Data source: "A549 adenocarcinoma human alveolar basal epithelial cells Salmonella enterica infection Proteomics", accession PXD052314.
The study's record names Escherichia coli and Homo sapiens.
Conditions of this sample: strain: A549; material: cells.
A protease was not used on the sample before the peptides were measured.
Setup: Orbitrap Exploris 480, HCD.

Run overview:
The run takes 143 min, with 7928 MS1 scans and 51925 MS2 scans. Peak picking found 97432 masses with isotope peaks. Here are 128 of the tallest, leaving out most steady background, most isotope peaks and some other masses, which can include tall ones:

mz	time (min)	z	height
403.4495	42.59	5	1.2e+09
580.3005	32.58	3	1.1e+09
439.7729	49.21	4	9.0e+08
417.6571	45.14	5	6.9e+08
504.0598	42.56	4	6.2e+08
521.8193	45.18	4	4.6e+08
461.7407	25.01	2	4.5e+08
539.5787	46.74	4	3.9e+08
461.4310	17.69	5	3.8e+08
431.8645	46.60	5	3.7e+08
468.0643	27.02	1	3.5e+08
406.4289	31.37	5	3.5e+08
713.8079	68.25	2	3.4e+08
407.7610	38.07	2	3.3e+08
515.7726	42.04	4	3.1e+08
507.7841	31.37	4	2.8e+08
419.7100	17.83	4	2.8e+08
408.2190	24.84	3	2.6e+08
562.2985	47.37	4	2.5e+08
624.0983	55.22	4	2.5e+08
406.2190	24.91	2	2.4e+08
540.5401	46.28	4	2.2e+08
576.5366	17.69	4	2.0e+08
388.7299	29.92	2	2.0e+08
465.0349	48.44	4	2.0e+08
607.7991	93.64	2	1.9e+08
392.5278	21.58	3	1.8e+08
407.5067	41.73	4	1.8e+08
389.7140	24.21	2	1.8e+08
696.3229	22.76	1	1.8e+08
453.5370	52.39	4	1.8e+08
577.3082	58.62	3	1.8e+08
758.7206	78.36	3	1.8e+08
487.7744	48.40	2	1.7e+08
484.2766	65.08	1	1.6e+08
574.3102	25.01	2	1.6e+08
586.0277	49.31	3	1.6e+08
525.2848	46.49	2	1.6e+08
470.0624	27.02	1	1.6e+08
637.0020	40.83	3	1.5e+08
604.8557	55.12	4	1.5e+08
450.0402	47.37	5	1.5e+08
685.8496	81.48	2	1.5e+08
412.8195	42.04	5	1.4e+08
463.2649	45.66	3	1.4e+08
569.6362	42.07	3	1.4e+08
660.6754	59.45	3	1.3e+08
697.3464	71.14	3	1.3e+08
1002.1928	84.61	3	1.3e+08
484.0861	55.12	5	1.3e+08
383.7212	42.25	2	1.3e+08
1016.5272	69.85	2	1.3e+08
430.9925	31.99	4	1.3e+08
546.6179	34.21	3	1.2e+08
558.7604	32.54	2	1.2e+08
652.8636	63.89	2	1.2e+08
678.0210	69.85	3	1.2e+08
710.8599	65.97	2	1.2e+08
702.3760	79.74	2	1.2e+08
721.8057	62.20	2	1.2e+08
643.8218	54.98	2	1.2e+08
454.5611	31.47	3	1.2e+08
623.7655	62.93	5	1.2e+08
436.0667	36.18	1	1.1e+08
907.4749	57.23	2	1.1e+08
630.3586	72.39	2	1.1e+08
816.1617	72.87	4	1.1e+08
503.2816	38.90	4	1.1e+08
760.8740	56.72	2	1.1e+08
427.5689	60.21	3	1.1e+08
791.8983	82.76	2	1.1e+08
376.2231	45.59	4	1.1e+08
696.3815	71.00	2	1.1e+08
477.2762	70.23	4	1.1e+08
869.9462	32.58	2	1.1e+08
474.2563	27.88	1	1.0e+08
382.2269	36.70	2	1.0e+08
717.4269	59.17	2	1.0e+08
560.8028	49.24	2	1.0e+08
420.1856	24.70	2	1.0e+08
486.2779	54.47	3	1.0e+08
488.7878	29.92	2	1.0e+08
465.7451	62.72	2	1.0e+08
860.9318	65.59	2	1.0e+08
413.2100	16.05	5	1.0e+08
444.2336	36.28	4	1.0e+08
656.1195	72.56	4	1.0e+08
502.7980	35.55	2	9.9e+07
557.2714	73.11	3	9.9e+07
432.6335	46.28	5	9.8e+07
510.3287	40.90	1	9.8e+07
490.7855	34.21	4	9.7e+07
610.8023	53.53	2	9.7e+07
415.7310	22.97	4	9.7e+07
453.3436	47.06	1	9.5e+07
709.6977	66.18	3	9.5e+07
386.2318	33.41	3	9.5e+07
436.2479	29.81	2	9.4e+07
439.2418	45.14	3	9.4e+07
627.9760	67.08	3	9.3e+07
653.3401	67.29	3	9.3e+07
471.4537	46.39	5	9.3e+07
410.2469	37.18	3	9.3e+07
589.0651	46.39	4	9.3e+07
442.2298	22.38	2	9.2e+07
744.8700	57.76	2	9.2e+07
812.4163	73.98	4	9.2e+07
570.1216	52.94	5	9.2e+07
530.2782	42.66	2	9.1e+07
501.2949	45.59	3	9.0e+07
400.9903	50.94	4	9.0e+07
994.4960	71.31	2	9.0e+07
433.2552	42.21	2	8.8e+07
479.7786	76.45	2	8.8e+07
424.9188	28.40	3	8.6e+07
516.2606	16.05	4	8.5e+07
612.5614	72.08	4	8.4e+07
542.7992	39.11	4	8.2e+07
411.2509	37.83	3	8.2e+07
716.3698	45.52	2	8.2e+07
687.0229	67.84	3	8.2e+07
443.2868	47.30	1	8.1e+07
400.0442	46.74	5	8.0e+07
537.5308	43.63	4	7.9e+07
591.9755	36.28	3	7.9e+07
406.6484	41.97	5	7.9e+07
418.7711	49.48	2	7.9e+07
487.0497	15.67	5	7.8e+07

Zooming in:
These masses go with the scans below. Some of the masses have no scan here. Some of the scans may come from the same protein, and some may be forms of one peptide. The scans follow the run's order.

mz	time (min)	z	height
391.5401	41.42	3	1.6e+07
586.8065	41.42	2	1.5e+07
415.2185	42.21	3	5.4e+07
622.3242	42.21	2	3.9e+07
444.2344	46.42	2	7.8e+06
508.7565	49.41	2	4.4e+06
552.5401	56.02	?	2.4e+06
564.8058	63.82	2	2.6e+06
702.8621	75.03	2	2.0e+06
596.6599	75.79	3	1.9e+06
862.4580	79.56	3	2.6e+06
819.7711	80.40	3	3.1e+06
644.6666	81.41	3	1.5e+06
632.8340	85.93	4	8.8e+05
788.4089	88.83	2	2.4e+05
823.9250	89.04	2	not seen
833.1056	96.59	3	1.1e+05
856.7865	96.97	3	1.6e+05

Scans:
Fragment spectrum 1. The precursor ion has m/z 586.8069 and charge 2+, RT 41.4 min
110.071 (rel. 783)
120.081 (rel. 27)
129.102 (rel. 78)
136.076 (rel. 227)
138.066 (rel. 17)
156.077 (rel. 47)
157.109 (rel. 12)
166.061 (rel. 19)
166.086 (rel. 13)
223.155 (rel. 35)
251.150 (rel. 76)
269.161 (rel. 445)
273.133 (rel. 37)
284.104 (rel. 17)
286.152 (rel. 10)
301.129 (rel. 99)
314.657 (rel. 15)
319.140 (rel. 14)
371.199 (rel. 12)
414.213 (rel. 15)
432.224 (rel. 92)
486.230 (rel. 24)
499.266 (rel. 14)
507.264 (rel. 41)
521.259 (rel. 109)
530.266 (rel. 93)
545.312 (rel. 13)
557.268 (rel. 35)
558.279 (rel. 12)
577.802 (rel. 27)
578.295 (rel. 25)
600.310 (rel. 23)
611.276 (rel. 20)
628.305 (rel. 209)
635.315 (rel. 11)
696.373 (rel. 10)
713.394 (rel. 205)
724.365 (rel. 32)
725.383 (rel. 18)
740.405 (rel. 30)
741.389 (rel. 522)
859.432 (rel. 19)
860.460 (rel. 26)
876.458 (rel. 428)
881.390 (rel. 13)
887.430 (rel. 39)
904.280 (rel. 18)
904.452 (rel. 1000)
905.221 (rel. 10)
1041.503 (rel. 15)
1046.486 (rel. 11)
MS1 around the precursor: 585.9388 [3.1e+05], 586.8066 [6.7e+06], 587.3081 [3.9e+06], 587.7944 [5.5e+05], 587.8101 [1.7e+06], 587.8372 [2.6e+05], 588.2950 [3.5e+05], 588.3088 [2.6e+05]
Top candidate: REAEAAIYHL (99%)
Fragment annotation: imm(H) = 110.071; imm(Y) = 136.076; y2-H2O = 251.150; y2 = 269.161; int. YH-CO = 273.133; b2 = 286.152; int. YH = 301.129; b6²⁺ = 314.657; b7²⁺ = 371.199; y3-H2O = 414.213; y3 = 432.224; b4 = 486.230; b9²⁺ = 521.259; y4 = 545.312; b5 = 557.268; p-H2O²⁺ = 577.802; p-NH3²⁺ = 578.295; a6 = 600.310; b6-NH3 = 611.276; b6 = 628.305; a7 = 713.394; b7-NH3 = 724.365; b7 = 741.389; a8 = 876.458; b8-NH3 = 887.430; b8 = 904.452; b9 = 1041.503

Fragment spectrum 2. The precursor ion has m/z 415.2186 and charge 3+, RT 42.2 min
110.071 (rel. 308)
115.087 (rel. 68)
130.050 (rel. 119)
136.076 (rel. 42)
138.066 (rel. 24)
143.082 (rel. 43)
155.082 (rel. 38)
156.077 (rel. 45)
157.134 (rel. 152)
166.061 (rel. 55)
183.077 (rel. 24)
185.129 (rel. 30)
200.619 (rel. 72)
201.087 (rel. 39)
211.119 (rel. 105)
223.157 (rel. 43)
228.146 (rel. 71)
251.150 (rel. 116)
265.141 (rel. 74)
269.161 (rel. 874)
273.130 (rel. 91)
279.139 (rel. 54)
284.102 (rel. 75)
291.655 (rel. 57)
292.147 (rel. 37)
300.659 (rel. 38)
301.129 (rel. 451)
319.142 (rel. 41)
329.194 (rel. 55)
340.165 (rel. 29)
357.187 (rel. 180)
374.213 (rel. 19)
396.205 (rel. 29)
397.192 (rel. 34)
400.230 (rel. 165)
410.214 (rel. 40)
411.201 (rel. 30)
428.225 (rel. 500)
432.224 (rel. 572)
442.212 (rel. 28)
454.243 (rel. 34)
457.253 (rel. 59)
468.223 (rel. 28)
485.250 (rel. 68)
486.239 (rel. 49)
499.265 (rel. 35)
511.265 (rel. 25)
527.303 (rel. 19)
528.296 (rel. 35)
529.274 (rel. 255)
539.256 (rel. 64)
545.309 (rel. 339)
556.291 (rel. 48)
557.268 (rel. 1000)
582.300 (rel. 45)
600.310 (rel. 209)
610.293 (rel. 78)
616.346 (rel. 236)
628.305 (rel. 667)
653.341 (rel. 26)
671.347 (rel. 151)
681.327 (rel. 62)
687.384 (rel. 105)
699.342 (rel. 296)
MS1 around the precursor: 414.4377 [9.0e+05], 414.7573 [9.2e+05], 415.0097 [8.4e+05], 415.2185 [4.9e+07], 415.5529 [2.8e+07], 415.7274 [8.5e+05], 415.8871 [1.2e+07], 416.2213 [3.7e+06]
Against scan 1, the neutral mass is about 71.03 Da heavier. The peaks in common include scan 1's y2, y3 and y4. Moved by the same mass: that scan's b2 to 357.187 (b3 here), b4 to 557.268 (b5 here), b5 to 628.305 (b6 here), b6 to 699.342 (b7 here).
Top candidate: AREAEAAIYHL (99%)
Fragment annotation: imm(H) = 110.071; int. AA-CO = 115.087; imm(Y) = 136.076; int. AA = 143.082; int. AI-CO = 157.134; int. EA-H2O = 183.077; int. AI = 185.129; int. EA = 201.087; b2-NH3 = 211.119; b2 = 228.146; y2-H2O = 251.150; y2 = 269.161; b5²⁺ = 279.139; int. YH = 301.129; a3 = 329.194; b3-NH3 = 340.165; b3 = 357.187; a4 = 400.230; b4-H2O = 410.214; b4-NH3 = 411.201; b4 = 428.225; y3 = 432.224; int. AIYH = 485.250; a5 = 529.274; b5-H2O = 539.256; y4 = 545.309; b5 = 557.268; a6 = 600.310; b6-H2O = 610.293; y5 = 616.346; b6 = 628.305; a7 = 671.347; b7-H2O = 681.327; y6 = 687.384; b7 = 699.342

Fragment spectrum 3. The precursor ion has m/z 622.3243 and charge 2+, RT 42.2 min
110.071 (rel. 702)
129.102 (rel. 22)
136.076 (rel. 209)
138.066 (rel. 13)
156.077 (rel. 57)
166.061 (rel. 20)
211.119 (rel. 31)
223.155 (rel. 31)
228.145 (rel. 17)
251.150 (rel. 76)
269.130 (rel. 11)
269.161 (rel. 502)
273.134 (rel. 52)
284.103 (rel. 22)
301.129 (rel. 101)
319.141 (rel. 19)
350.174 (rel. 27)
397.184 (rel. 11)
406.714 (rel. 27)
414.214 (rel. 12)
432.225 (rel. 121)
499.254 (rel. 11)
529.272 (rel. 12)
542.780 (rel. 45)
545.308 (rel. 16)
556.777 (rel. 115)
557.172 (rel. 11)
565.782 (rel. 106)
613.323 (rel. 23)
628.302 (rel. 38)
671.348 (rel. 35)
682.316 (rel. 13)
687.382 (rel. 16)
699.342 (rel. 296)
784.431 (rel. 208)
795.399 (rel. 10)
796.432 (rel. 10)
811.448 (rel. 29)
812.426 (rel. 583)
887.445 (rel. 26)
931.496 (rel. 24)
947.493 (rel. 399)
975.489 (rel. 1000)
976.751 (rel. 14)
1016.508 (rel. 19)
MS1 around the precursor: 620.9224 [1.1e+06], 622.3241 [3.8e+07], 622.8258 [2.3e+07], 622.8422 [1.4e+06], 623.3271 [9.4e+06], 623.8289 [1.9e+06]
Same neutral mass as scan 2, at another charge and at about the same time. Recurring here: that scan's b2, b6, b7, y2, y3, y4 and y6.
Top candidate: AREAEAAIYHL (99%)
Fragment annotation: imm(H) = 110.071; imm(Y) = 136.076; b2-NH3 = 211.119; b2 = 228.145; y2-H2O = 251.150; y2 = 269.161; int. YH-CO = 273.134; int. YH = 301.129; b7²⁺ = 350.174; b8²⁺ = 406.714; y3-H2O = 414.214; y3 = 432.225; y4 = 545.308; b10²⁺ = 556.777; p-H2O²⁺ = 613.323; b6 = 628.302; a7 = 671.348; b7-NH3 = 682.316; y6 = 687.382; b7 = 699.342; a8 = 784.431; b8-NH3 = 795.399; b8 = 812.426; a9 = 947.493; b9 = 975.489; y9 = 1016.508

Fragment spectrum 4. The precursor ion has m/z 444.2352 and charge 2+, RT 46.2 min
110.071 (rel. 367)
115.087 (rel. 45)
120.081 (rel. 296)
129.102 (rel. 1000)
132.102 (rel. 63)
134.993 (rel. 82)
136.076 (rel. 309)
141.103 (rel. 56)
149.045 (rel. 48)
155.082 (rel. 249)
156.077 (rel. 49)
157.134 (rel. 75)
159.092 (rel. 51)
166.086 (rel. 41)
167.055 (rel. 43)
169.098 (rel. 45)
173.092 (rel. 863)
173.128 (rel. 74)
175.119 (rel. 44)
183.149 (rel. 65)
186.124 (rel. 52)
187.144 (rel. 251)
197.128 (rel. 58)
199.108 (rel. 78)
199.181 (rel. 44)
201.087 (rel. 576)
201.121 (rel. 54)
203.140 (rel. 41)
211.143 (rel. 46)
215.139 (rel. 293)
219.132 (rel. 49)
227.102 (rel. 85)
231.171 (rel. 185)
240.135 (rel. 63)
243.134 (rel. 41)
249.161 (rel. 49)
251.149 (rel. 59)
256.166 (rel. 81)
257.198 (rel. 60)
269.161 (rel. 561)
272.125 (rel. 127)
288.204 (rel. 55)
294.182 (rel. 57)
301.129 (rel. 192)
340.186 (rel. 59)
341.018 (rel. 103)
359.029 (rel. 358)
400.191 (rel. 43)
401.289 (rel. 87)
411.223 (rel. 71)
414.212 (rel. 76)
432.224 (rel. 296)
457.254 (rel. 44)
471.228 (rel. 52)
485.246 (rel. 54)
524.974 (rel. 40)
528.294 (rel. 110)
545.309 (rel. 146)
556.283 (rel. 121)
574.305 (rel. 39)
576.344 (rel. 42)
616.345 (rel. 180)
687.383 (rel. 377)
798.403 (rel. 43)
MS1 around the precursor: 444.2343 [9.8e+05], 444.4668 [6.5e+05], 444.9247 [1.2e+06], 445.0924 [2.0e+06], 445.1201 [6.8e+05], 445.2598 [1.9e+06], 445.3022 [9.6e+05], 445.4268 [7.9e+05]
Relative to scan 1, this peptide measures about 285.14 Da lighter. Shared peaks include scan 1's y2, y3 and y4. Shifted by that mass: scan 1's b4 to 201.087 (b2 here), b5 to 272.125 (b3 here).
Top candidate: AEAAIYHL (98%)
Fragment annotation: imm(H) = 110.071; y1 = 132.102; imm(Y) = 136.076; a2 = 173.092; b2 = 201.087; y2-H2O = 251.149; int. AAI = 256.166; y2 = 269.161; b3 = 272.125; int. YH = 301.129; y3-H2O = 414.212; y3 = 432.224; y4 = 545.309; y5 = 616.345; y6 = 687.383

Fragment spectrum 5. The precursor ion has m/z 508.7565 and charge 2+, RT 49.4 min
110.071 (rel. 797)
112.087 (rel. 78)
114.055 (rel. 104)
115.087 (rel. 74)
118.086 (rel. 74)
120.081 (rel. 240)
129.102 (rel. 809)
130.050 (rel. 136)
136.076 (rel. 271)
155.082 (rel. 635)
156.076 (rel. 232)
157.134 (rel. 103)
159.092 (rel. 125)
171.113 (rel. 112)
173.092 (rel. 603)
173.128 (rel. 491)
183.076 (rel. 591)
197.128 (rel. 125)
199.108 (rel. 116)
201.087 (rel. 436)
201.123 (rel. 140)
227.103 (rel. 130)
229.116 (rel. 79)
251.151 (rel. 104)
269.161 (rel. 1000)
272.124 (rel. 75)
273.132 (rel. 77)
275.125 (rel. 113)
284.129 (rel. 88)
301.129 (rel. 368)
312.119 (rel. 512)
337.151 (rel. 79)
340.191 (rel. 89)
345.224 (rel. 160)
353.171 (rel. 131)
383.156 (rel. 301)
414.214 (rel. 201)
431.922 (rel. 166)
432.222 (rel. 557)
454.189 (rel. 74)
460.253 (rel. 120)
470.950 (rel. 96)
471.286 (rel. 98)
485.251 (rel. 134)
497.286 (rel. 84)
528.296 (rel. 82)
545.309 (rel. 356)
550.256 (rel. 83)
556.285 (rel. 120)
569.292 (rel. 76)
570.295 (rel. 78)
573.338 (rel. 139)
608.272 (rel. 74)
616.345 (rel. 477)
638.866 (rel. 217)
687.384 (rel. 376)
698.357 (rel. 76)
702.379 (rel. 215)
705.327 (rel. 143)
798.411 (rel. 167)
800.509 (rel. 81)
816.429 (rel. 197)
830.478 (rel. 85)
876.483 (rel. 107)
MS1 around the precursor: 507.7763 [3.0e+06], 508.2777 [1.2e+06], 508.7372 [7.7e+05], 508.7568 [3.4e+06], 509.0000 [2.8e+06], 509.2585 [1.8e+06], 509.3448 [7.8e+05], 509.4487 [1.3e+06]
Compared with scan 4, this peptide measures about 129.04 Da heavier. The peaks in common include scan 4's y2, y3, y4, y5 and y6.
Top candidate: EAEAAIYHL (99%)
Fragment annotation: imm(H) = 110.071; imm(Y) = 136.076; a2 = 173.092; b2-H2O = 183.076; b2 = 201.087; y2-H2O = 251.151; y2 = 269.161; int. AEA = 272.124; int. YH-CO = 273.132; int. YH = 301.129; b3-H2O = 312.119; b4-H2O = 383.156; y3-H2O = 414.214; y3 = 432.222; b5-H2O = 454.189; int. AIYH = 485.251; y4 = 545.309; y5 = 616.345; y6 = 687.384; y7-H2O = 798.411; y7 = 816.429

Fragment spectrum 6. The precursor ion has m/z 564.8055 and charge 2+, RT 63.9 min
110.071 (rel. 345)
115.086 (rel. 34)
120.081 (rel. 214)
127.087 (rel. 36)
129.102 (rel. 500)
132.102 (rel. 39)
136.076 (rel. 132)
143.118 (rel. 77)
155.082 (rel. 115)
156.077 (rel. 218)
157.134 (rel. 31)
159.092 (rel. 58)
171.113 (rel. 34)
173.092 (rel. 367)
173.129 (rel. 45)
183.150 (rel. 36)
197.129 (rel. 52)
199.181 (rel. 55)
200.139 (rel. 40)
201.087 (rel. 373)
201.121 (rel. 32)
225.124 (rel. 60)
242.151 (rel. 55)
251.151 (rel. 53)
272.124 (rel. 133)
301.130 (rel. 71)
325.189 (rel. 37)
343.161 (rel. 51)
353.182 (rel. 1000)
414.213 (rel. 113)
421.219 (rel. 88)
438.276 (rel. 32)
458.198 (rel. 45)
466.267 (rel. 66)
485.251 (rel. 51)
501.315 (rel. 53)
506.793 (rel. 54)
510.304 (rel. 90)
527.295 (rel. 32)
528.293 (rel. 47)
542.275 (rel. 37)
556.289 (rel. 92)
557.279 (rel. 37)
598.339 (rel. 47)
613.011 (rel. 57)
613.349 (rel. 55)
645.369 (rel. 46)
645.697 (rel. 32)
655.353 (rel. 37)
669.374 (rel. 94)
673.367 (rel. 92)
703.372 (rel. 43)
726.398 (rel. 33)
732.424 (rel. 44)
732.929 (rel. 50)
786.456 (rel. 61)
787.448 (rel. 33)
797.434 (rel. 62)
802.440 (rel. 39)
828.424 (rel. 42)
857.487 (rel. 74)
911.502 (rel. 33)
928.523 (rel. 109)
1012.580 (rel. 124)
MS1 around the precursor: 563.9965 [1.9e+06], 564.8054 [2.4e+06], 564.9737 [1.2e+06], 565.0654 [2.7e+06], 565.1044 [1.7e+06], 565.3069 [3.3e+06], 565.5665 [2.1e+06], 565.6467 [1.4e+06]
Against scan 4, the neutral mass is about 241.14 Da heavier. Recurring here: that scan's b2, b3 and y1. Shifted by that mass: that scan's y2 to 510.304 (y4 here), y3 to 673.367 (y5 here), y4 to 786.456 (y6 here), y5 to 857.487 (y7 here), y6 to 928.523 (y8 here).
Top candidate: AEAAIYHLQL (99%)
Fragment annotation: imm(H) = 110.071; y1 = 132.102; imm(Y) = 136.076; a2 = 173.092; b2 = 201.087; y2-H2O = 242.151; b3 = 272.124; b4 = 343.161; int. IYH = 414.213; int. AIYH = 485.251; y4 = 510.304; int. IYHL = 527.295; int. YHLQ = 542.275; p-NH3²⁺ = 556.289; y5 = 673.367; y6 = 786.456; y7 = 857.487; y8-NH3 = 911.502; y8 = 928.523

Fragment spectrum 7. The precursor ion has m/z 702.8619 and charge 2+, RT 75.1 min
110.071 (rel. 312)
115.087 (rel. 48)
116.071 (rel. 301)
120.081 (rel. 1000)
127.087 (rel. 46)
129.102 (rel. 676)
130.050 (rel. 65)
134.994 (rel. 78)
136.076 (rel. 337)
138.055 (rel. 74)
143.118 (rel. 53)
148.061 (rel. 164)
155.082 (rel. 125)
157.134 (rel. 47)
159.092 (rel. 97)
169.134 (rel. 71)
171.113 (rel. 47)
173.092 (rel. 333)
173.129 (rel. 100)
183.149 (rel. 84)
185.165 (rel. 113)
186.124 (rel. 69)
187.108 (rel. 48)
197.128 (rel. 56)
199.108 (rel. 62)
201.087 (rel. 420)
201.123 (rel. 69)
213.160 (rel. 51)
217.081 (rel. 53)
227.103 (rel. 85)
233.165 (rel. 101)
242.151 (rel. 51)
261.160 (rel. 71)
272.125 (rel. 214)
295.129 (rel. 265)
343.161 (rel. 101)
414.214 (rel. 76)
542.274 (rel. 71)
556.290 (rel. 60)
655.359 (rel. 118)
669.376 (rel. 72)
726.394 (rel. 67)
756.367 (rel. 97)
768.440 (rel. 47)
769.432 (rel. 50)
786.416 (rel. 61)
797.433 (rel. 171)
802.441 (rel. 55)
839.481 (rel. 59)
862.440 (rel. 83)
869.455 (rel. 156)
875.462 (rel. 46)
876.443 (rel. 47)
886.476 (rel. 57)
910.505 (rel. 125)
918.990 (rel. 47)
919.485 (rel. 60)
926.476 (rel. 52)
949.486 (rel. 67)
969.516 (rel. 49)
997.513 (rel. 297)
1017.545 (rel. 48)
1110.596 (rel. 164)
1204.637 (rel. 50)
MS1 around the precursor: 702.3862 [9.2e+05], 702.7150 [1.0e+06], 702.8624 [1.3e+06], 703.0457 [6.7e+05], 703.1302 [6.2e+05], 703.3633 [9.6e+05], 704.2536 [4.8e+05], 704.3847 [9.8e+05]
Relative to scan 6, the neutral mass is about 276.11 Da heavier. Shared peaks include scan 6's b2, b3 and b4. Shifted by that mass: that scan's y4 to 786.416 (y6 here), y5 to 949.486 (y7 here), y8 to 1204.637 (y10 here).
Top candidate: AEAAIYHLQLFE (99%)
Fragment annotation: imm(H) = 110.071; imm(F) = 120.081; y1-H2O = 130.050; imm(Y) = 136.076; y1 = 148.061; a2 = 173.092; b2 = 201.087; int. LF-CO = 233.165; int. LQ = 242.151; int. LF = 261.160; b3 = 272.125; y2 = 295.129; b4 = 343.161; int. IYH = 414.214; int. YHLQ = 542.274; b7 = 756.367; y6 = 786.416; b8 = 869.455; y7 = 949.486; a9 = 969.516; b9 = 997.513; b10 = 1110.596; y10 = 1204.637

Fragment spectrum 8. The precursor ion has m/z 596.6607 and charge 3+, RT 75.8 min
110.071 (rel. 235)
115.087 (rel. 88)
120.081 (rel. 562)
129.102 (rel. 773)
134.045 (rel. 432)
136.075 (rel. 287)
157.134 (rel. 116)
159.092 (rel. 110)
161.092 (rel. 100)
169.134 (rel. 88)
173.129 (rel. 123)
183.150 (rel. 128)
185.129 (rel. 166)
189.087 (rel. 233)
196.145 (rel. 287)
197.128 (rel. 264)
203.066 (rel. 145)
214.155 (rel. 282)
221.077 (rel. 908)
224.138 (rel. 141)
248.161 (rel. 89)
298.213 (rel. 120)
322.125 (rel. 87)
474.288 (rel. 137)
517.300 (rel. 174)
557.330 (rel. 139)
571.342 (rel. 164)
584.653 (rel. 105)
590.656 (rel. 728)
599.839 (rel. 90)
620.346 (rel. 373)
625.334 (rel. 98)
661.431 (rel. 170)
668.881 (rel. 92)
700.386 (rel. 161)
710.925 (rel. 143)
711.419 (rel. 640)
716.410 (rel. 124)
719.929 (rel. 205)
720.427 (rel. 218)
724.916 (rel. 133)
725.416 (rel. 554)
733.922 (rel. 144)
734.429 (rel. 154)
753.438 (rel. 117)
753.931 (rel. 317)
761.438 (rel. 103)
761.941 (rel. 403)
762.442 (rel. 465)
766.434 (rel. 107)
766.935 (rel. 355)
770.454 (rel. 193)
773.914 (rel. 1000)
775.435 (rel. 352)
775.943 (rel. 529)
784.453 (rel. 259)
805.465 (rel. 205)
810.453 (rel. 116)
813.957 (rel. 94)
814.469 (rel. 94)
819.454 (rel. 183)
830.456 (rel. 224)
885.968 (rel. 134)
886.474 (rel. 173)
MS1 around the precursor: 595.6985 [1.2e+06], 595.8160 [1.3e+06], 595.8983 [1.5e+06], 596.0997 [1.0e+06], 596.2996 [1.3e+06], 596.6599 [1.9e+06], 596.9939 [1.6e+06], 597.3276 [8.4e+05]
Top candidate: QLFEELRRLAPITSD (99%)
Fragment annotation: imm(F) = 120.081; y1 = 134.045; int. LA-CO = 157.134; int. TS-CO = 161.092; int. LA = 185.129; int. TS = 189.087; y2-H2O = 203.066; a2 = 214.155; y2 = 221.077; b2-H2O = 224.138; y3 = 322.125; y10²⁺ = 571.342; p-H2O³⁺ = 590.656; b10-NH3²⁺ = 620.346; b11-NH3²⁺ = 668.881; y12²⁺ = 700.386; b12-H2O²⁺ = 724.916; b12-NH3²⁺ = 725.416; b12²⁺ = 733.922; b12²⁺+i = 734.429; y13²⁺ = 773.914; b13-NH3²⁺ = 775.943; b13²⁺ = 784.453; b14-NH3²⁺ = 819.454; y14²⁺ = 830.456

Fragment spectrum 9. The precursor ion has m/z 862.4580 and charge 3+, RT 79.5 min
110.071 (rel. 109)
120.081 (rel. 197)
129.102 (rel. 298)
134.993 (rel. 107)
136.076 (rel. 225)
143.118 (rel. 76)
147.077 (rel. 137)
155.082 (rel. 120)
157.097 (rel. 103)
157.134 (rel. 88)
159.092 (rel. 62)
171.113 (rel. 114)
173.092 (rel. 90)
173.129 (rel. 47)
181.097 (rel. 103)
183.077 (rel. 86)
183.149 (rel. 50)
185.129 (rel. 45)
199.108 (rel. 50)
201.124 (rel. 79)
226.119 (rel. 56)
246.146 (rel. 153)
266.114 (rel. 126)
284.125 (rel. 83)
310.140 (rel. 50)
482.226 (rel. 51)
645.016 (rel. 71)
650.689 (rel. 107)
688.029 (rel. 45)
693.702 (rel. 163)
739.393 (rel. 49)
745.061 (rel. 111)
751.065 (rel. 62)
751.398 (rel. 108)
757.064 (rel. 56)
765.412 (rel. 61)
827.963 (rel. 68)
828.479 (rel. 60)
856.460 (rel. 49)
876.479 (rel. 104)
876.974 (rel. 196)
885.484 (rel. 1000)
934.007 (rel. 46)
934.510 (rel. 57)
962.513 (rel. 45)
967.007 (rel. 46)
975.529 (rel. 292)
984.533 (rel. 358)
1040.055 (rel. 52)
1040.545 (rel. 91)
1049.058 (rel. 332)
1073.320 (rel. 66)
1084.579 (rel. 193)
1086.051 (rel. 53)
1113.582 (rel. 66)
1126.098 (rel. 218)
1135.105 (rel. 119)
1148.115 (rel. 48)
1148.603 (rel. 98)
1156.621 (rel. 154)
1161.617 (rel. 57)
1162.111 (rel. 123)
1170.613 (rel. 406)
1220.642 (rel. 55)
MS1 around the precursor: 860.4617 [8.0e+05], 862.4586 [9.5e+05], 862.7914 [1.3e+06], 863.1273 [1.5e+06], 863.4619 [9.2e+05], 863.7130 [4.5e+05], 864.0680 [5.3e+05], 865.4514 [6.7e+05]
Top candidate: QLFEELRRLAPITSDPTEATAVGA (90%)
Fragment annotation: imm(F) = 120.081; int. VG-CO = 129.102; int. AV-CO = 143.118; y2 = 147.077; int. AT-H2O = 155.082; int. VG = 157.097; int. LA-CO = 157.134; int. AV = 171.113; int. AT = 173.092; int. PT-H2O = 181.097; int. LA = 185.129; int. PT = 199.108; y3 = 246.146; b14²⁺ = 827.963; p-H2O³⁺ = 856.460; b15-H2O²⁺ = 876.479; b15-NH3²⁺ = 876.974; b15²⁺ = 885.484; b16²⁺ = 934.007; b16²⁺+i = 934.510; b17-H2O²⁺ = 975.529; b17²⁺ = 984.533; b18-H2O²⁺ = 1040.055; b18-NH3²⁺ = 1040.545; b18²⁺ = 1049.058; b19²⁺ = 1084.579; b20-H2O²⁺ = 1126.098; b20²⁺ = 1135.105; b21-H2O²⁺ = 1161.617; b21-NH3²⁺ = 1162.111; b21²⁺ = 1170.613; y23-NH3²⁺ = 1220.642

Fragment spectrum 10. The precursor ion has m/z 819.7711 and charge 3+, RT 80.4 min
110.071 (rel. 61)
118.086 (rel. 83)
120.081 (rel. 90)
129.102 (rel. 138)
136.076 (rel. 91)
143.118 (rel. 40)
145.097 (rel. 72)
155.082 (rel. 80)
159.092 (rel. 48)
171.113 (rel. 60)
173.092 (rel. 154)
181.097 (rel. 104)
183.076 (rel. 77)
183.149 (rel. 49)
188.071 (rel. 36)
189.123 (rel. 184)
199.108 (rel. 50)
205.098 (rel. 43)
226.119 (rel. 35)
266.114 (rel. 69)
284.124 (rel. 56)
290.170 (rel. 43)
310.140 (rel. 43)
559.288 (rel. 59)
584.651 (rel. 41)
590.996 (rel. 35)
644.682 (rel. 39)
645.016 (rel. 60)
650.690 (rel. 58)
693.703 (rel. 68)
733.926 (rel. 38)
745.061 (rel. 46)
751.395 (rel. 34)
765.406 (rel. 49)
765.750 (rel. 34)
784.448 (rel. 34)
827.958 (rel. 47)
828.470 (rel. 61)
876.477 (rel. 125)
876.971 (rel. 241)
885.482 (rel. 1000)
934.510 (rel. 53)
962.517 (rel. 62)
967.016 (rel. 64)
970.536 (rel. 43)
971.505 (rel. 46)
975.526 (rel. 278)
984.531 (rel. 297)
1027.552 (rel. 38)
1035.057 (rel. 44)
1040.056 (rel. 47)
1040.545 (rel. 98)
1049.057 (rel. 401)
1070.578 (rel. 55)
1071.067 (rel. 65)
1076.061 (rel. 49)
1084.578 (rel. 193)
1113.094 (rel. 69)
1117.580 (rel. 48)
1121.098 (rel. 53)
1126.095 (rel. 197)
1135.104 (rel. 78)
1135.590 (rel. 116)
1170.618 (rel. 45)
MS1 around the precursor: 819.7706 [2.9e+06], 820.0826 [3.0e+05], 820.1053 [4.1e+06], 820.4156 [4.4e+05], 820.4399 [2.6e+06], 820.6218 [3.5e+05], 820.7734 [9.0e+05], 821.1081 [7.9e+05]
Relative to scan 9, the neutral mass is about 128.06 Da lighter. Shared peaks include scan 9's b14²⁺, b15²⁺, b17²⁺, b18²⁺, b19²⁺, b20²⁺ and b21²⁺. Shifted by that mass: that scan's y3 to 118.086 (y1 here).
Top candidate: QLFEELRRLAPITSDPTEATAV (99%)
Fragment annotation: y1 = 118.086; imm(F) = 120.081; int. AT-CO = 145.097; int. AT-H2O = 155.082; y2-H2O = 171.113; int. AT = 173.092; int. PT-H2O = 181.097; y2 = 189.123; int. PT = 199.108; y3 = 290.170; b12²⁺ = 733.926; b13²⁺ = 784.448; b14²⁺ = 827.958; b15-H2O²⁺ = 876.477; b15-NH3²⁺ = 876.971; b15²⁺ = 885.482; y18²⁺ = 970.536; b17-H2O²⁺ = 975.526; b17²⁺ = 984.531; y19²⁺ = 1035.057; b18-H2O²⁺ = 1040.056; b18-NH3²⁺ = 1040.545; b18²⁺ = 1049.057; b19-NH3²⁺ = 1076.061; b19²⁺ = 1084.578; b20-H2O²⁺ = 1126.095; b20²⁺ = 1135.104; b21²⁺ = 1170.618

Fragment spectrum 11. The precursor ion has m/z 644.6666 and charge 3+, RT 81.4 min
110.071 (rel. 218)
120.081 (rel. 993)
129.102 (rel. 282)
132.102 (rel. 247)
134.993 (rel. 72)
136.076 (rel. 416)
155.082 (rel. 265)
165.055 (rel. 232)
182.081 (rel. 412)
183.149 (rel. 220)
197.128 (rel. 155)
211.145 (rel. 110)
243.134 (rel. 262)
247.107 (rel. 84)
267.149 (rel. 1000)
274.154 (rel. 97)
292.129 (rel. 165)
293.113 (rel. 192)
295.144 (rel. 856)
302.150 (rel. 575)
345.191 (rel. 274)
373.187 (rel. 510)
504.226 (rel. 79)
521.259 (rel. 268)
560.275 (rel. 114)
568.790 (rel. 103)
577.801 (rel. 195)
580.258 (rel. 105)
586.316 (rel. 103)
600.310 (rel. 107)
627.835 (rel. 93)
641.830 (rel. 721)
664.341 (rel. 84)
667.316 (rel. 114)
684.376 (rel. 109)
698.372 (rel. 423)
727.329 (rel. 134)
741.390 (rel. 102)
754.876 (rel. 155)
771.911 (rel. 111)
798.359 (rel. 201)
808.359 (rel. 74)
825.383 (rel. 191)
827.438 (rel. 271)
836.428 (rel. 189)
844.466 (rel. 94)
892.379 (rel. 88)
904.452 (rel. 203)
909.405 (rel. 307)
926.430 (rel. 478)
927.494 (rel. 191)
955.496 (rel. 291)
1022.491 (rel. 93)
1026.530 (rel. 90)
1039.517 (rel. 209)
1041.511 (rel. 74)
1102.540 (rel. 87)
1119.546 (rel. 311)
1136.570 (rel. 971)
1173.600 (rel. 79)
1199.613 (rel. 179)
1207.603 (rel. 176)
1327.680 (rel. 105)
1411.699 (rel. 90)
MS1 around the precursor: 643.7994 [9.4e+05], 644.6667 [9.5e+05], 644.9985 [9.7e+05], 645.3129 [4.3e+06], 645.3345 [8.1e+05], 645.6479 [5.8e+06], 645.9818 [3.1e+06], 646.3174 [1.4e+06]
Against scan 1, this peptide measures about 759.38 Da heavier. Shared peaks include scan 1's b7, b8, b9 and b9²⁺.
Top candidate: REAEAAIYHLQLFEEL (99%)
Fragment annotation: imm(H) = 110.071; imm(F) = 120.081; y1 = 132.102; imm(Y) = 136.076; y2-H2O = 243.134; b9²⁺ = 521.259; b10-H2O²⁺ = 568.790; b10²⁺ = 577.801; b11²⁺ = 641.830; b12²⁺ = 698.372; b7 = 741.390; b13²⁺ = 771.911; b14²⁺ = 836.428; b8 = 904.452; b9 = 1041.511; y9-H2O = 1173.600

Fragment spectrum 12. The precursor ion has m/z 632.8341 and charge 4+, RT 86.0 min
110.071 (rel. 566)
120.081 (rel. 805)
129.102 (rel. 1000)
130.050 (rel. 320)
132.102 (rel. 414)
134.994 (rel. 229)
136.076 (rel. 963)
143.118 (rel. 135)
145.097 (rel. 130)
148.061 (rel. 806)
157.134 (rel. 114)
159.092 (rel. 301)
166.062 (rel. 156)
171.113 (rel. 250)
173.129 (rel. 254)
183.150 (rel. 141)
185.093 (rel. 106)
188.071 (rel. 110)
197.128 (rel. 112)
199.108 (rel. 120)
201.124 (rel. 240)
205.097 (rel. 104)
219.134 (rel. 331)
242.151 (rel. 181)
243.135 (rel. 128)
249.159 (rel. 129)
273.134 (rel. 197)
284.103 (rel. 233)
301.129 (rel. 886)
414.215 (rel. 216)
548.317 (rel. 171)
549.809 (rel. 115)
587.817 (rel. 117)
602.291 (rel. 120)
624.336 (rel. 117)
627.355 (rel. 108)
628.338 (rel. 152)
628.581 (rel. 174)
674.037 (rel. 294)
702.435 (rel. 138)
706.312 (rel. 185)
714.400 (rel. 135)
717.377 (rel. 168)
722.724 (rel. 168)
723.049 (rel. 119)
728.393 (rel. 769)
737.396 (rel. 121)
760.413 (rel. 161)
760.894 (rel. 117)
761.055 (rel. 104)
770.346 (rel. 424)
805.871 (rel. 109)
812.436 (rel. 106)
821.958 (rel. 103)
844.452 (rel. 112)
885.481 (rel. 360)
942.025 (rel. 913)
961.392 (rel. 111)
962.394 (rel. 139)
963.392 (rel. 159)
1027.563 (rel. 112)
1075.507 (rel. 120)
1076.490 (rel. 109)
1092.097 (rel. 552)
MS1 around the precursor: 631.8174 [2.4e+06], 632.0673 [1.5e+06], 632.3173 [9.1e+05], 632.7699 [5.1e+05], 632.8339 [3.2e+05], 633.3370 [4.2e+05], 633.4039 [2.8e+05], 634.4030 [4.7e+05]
Top candidate: YHLQLFEELRRLAPITSDPTE (90%)
Fragment annotation: imm(H) = 110.071; imm(F) = 120.081; y1-H2O = 130.050; imm(Y) = 136.076; y1 = 148.061; a2 = 273.134; b2 = 301.129; b3 = 414.215; b15³⁺ = 627.355; p-H2O⁴⁺ = 628.338; p-NH3⁴⁺ = 628.581; b18³⁺ = 728.393; b18²⁺ = 1092.097

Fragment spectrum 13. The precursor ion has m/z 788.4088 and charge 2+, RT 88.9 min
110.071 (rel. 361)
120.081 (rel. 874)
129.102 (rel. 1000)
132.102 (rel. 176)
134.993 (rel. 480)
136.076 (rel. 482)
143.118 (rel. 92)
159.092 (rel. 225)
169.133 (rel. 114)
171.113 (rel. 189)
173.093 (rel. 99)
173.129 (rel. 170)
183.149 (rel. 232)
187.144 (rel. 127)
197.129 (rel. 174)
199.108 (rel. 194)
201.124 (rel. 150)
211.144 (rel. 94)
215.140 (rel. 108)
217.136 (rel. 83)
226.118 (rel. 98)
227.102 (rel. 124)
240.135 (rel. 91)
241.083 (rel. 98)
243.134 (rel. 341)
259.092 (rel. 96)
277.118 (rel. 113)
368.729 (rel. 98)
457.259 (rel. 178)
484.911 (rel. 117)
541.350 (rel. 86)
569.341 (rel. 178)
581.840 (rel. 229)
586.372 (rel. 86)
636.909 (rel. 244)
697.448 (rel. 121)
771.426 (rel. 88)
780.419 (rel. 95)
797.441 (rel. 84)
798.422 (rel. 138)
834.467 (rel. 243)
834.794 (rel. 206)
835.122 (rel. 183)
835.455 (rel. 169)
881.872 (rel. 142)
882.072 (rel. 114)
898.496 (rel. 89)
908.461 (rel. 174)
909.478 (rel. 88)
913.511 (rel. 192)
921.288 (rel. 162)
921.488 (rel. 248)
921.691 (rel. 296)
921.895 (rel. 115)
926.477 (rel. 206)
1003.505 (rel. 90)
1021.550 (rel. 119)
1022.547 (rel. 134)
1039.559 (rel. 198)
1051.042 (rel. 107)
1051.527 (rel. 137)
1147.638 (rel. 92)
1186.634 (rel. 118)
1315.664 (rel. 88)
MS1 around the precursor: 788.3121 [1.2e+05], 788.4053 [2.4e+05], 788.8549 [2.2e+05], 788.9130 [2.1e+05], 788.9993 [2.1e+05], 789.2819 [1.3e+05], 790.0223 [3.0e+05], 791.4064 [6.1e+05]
Top candidate: EAAIYHLQLFEEL (85%)
Fragment annotation: imm(H) = 110.071; imm(F) = 120.081; y1 = 132.102; imm(Y) = 136.076; a2 = 173.093; y2-H2O = 243.134; b7-H2O = 780.419; b7 = 798.422; b8-H2O = 908.461; b8 = 926.477; b9-H2O = 1021.550; b9-NH3 = 1022.547; b9 = 1039.559; b10 = 1186.634; b11 = 1315.664

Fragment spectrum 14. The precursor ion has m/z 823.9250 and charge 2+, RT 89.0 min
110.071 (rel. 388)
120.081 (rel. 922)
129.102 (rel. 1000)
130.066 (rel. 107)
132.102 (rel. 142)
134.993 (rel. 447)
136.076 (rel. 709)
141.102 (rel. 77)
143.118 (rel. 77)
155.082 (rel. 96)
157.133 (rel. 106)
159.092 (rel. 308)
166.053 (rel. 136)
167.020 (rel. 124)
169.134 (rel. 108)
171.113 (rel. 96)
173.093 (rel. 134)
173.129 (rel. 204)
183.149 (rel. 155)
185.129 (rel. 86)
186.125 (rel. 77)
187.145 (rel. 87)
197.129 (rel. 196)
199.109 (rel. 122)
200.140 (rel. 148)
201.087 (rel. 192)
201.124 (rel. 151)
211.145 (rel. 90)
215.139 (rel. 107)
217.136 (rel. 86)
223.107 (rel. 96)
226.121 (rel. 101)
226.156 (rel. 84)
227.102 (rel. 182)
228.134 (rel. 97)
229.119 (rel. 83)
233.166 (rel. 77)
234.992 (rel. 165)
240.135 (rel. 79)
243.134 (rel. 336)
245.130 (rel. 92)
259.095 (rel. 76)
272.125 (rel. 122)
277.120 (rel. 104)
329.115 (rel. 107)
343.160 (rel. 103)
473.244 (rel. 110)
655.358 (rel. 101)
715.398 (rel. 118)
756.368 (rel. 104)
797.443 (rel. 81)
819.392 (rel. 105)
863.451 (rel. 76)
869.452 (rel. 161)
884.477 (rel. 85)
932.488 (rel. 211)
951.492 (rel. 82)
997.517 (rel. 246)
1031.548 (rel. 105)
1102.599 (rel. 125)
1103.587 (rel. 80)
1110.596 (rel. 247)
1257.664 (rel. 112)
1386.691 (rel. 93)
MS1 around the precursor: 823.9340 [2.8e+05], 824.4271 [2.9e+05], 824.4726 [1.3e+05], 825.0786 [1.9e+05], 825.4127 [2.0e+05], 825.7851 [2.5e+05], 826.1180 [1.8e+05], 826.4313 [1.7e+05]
Against scan 13, the neutral mass is about 71.03 Da heavier. Shared peaks include scan 13's y1. Shifted by that mass: scan 13's b7 to 869.452 (b8 here), b8 to 997.517 (b9 here), b9 to 1110.596 (b10 here), b10 to 1257.664 (b11 here).
Top candidate: AEAAIYHLQLFEEL (99%)
Fragment annotation: imm(H) = 110.071; imm(F) = 120.081; y1 = 132.102; imm(Y) = 136.076; a2 = 173.093; b2 = 201.087; y2-H2O = 243.134; b3 = 272.125; b4 = 343.160; b7 = 756.368; b8 = 869.452; b9 = 997.517; b10 = 1110.596; b11 = 1257.664

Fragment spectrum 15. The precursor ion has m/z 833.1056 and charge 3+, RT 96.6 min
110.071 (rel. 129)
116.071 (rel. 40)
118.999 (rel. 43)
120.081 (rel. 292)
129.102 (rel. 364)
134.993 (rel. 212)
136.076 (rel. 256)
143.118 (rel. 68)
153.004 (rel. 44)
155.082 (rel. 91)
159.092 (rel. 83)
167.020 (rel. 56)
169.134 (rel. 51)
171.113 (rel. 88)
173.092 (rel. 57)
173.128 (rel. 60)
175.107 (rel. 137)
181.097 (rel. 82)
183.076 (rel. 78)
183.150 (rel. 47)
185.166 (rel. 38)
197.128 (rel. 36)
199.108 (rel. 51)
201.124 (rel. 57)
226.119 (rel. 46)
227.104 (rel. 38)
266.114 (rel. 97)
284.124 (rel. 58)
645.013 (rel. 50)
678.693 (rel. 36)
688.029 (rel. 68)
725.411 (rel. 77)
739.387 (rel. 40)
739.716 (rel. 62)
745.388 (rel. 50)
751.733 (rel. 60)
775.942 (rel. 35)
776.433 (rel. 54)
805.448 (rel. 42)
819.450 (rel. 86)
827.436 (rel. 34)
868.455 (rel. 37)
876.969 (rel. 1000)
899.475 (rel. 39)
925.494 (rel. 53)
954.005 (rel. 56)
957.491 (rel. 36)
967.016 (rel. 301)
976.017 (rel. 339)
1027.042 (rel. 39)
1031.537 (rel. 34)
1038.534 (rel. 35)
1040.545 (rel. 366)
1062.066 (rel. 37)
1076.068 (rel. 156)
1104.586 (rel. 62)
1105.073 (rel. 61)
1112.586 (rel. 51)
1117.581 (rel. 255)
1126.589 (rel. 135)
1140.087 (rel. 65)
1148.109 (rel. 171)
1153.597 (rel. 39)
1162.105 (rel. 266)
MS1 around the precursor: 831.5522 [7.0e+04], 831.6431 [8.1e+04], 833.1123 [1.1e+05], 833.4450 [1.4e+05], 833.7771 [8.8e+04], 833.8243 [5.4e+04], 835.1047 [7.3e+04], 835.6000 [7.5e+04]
Top candidate: [Gln->pyro-Glu]-QLFEELRRLAPITSDPTEATAVG (99%)
Fragment annotation: imm(F) = 120.081; int. AV-CO = 143.118; int. AT-H2O = 155.082; int. AV = 171.113; int. AT = 173.092; y2 = 175.107; int. PT-H2O = 181.097; a2 = 197.128; int. PT = 199.108; b12²⁺ = 725.411; b13²⁺ = 775.942; b14²⁺ = 819.450; p-NH3³⁺ = 827.436; b15-NH3²⁺ = 868.455; b15²⁺ = 876.969; b7 = 899.475; b16²⁺ = 925.494; b17-H2O²⁺ = 967.016; b17²⁺ = 976.017; b18-H2O²⁺ = 1031.537; b8-NH3 = 1038.534; b18²⁺ = 1040.545; b19²⁺ = 1076.068; b20-H2O²⁺ = 1117.581; b20²⁺ = 1126.589; b21-NH3²⁺ = 1153.597; b21²⁺ = 1162.105

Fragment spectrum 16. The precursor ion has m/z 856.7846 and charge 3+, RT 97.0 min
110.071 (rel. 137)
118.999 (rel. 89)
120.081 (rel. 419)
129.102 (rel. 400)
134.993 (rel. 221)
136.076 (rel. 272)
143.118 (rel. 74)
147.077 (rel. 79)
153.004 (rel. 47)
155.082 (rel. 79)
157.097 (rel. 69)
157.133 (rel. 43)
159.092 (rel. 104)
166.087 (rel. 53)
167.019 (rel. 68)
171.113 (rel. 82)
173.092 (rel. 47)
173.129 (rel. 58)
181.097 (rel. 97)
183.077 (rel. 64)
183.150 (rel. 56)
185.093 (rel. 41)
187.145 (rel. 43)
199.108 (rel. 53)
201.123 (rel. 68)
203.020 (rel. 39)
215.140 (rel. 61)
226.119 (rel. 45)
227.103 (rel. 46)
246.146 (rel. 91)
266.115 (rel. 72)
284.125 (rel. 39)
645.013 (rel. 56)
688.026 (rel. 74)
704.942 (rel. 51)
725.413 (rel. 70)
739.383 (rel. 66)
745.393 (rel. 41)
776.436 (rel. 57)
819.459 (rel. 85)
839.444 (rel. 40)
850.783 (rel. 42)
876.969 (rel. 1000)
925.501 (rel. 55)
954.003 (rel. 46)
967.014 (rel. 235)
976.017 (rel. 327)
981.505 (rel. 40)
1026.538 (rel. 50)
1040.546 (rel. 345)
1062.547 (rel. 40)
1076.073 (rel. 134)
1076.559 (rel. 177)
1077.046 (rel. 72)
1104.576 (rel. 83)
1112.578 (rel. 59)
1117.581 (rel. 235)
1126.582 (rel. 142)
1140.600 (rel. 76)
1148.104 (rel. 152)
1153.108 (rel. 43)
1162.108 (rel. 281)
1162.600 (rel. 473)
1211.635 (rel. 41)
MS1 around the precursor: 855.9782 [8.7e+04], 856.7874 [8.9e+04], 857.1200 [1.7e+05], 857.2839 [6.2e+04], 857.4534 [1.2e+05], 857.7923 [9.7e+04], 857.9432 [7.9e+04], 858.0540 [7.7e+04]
Relative to scan 9, the neutral mass is about 17.02 Da lighter. Shared peaks include that scan's y2 and y3. Moved by the same mass, divided by the ion's charge: that scan's b14²⁺ to 819.459, b15²⁺ to 876.969, b16²⁺ to 925.501, b17²⁺ to 976.017, b18²⁺ to 1040.546.
Top candidate: [Gln->pyro-Glu]-QLFEELRRLAPITSDPTEATAVGA (90%)
Fragment annotation: imm(F) = 120.081; int. VG-CO = 129.102; int. AV-CO = 143.118; y2 = 147.077; int. AT-H2O = 155.082; int. VG = 157.097; int. AV = 171.113; int. AT = 173.092; int. PT-H2O = 181.097; int. IT-CO = 187.145; int. PT = 199.108; int. IT = 215.140; y3 = 246.146; b12²⁺ = 725.413; b14²⁺ = 819.459; p-H2O³⁺ = 850.783; b15²⁺ = 876.969; b16²⁺ = 925.501; b17-H2O²⁺ = 967.014; b17²⁺ = 976.017; b18²⁺ = 1040.546; b19²⁺ = 1076.073; b20-H2O²⁺ = 1117.581; b20²⁺ = 1126.582; b21-H2O²⁺ = 1153.108; b21²⁺ = 1162.108; b21²⁺+i = 1162.600; b22²⁺ = 1211.635

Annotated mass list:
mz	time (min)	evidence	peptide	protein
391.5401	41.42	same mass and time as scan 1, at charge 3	REAEAAIYHL	PKM
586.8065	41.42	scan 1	REAEAAIYHL	PKM
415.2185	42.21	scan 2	AREAEAAIYHL	PKM
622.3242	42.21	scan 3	AREAEAAIYHL	PKM
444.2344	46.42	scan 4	AEAAIYHL	PKM
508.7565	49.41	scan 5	EAEAAIYHL	PKM
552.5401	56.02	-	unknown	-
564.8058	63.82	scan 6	AEAAIYHLQL	PKM
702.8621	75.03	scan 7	AEAAIYHLQLFE	PKM
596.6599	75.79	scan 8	QLFEELRRLAPITSD	PKM
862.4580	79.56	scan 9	QLFEELRRLAPITSDPTEATAVGA	PKM
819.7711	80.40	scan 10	QLFEELRRLAPITSDPTEATAV	PKM
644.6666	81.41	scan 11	REAEAAIYHLQLFEEL	PKM
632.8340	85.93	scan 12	YHLQLFEELRRLAPITSDPTE	PKM
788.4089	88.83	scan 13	EAAIYHLQLFEEL	PKM
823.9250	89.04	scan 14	AEAAIYHLQLFEEL	PKM
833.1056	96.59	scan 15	[Gln->pyro-Glu]-QLFEELRRLAPITSDPTEATAVG	PKM
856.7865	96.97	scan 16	[Gln->pyro-Glu]-QLFEELRRLAPITSDPTEATAVGA	PKM

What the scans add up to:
- Scans 1, 2, 3, 4, 5, 6, 7, 8, 9, 10, 11, 12, 13, 14, 15 and 16: 14 peptides of Pyruvate kinase PKM (PKM, P14618). These scans cover residues 382-416 of its 531 residues.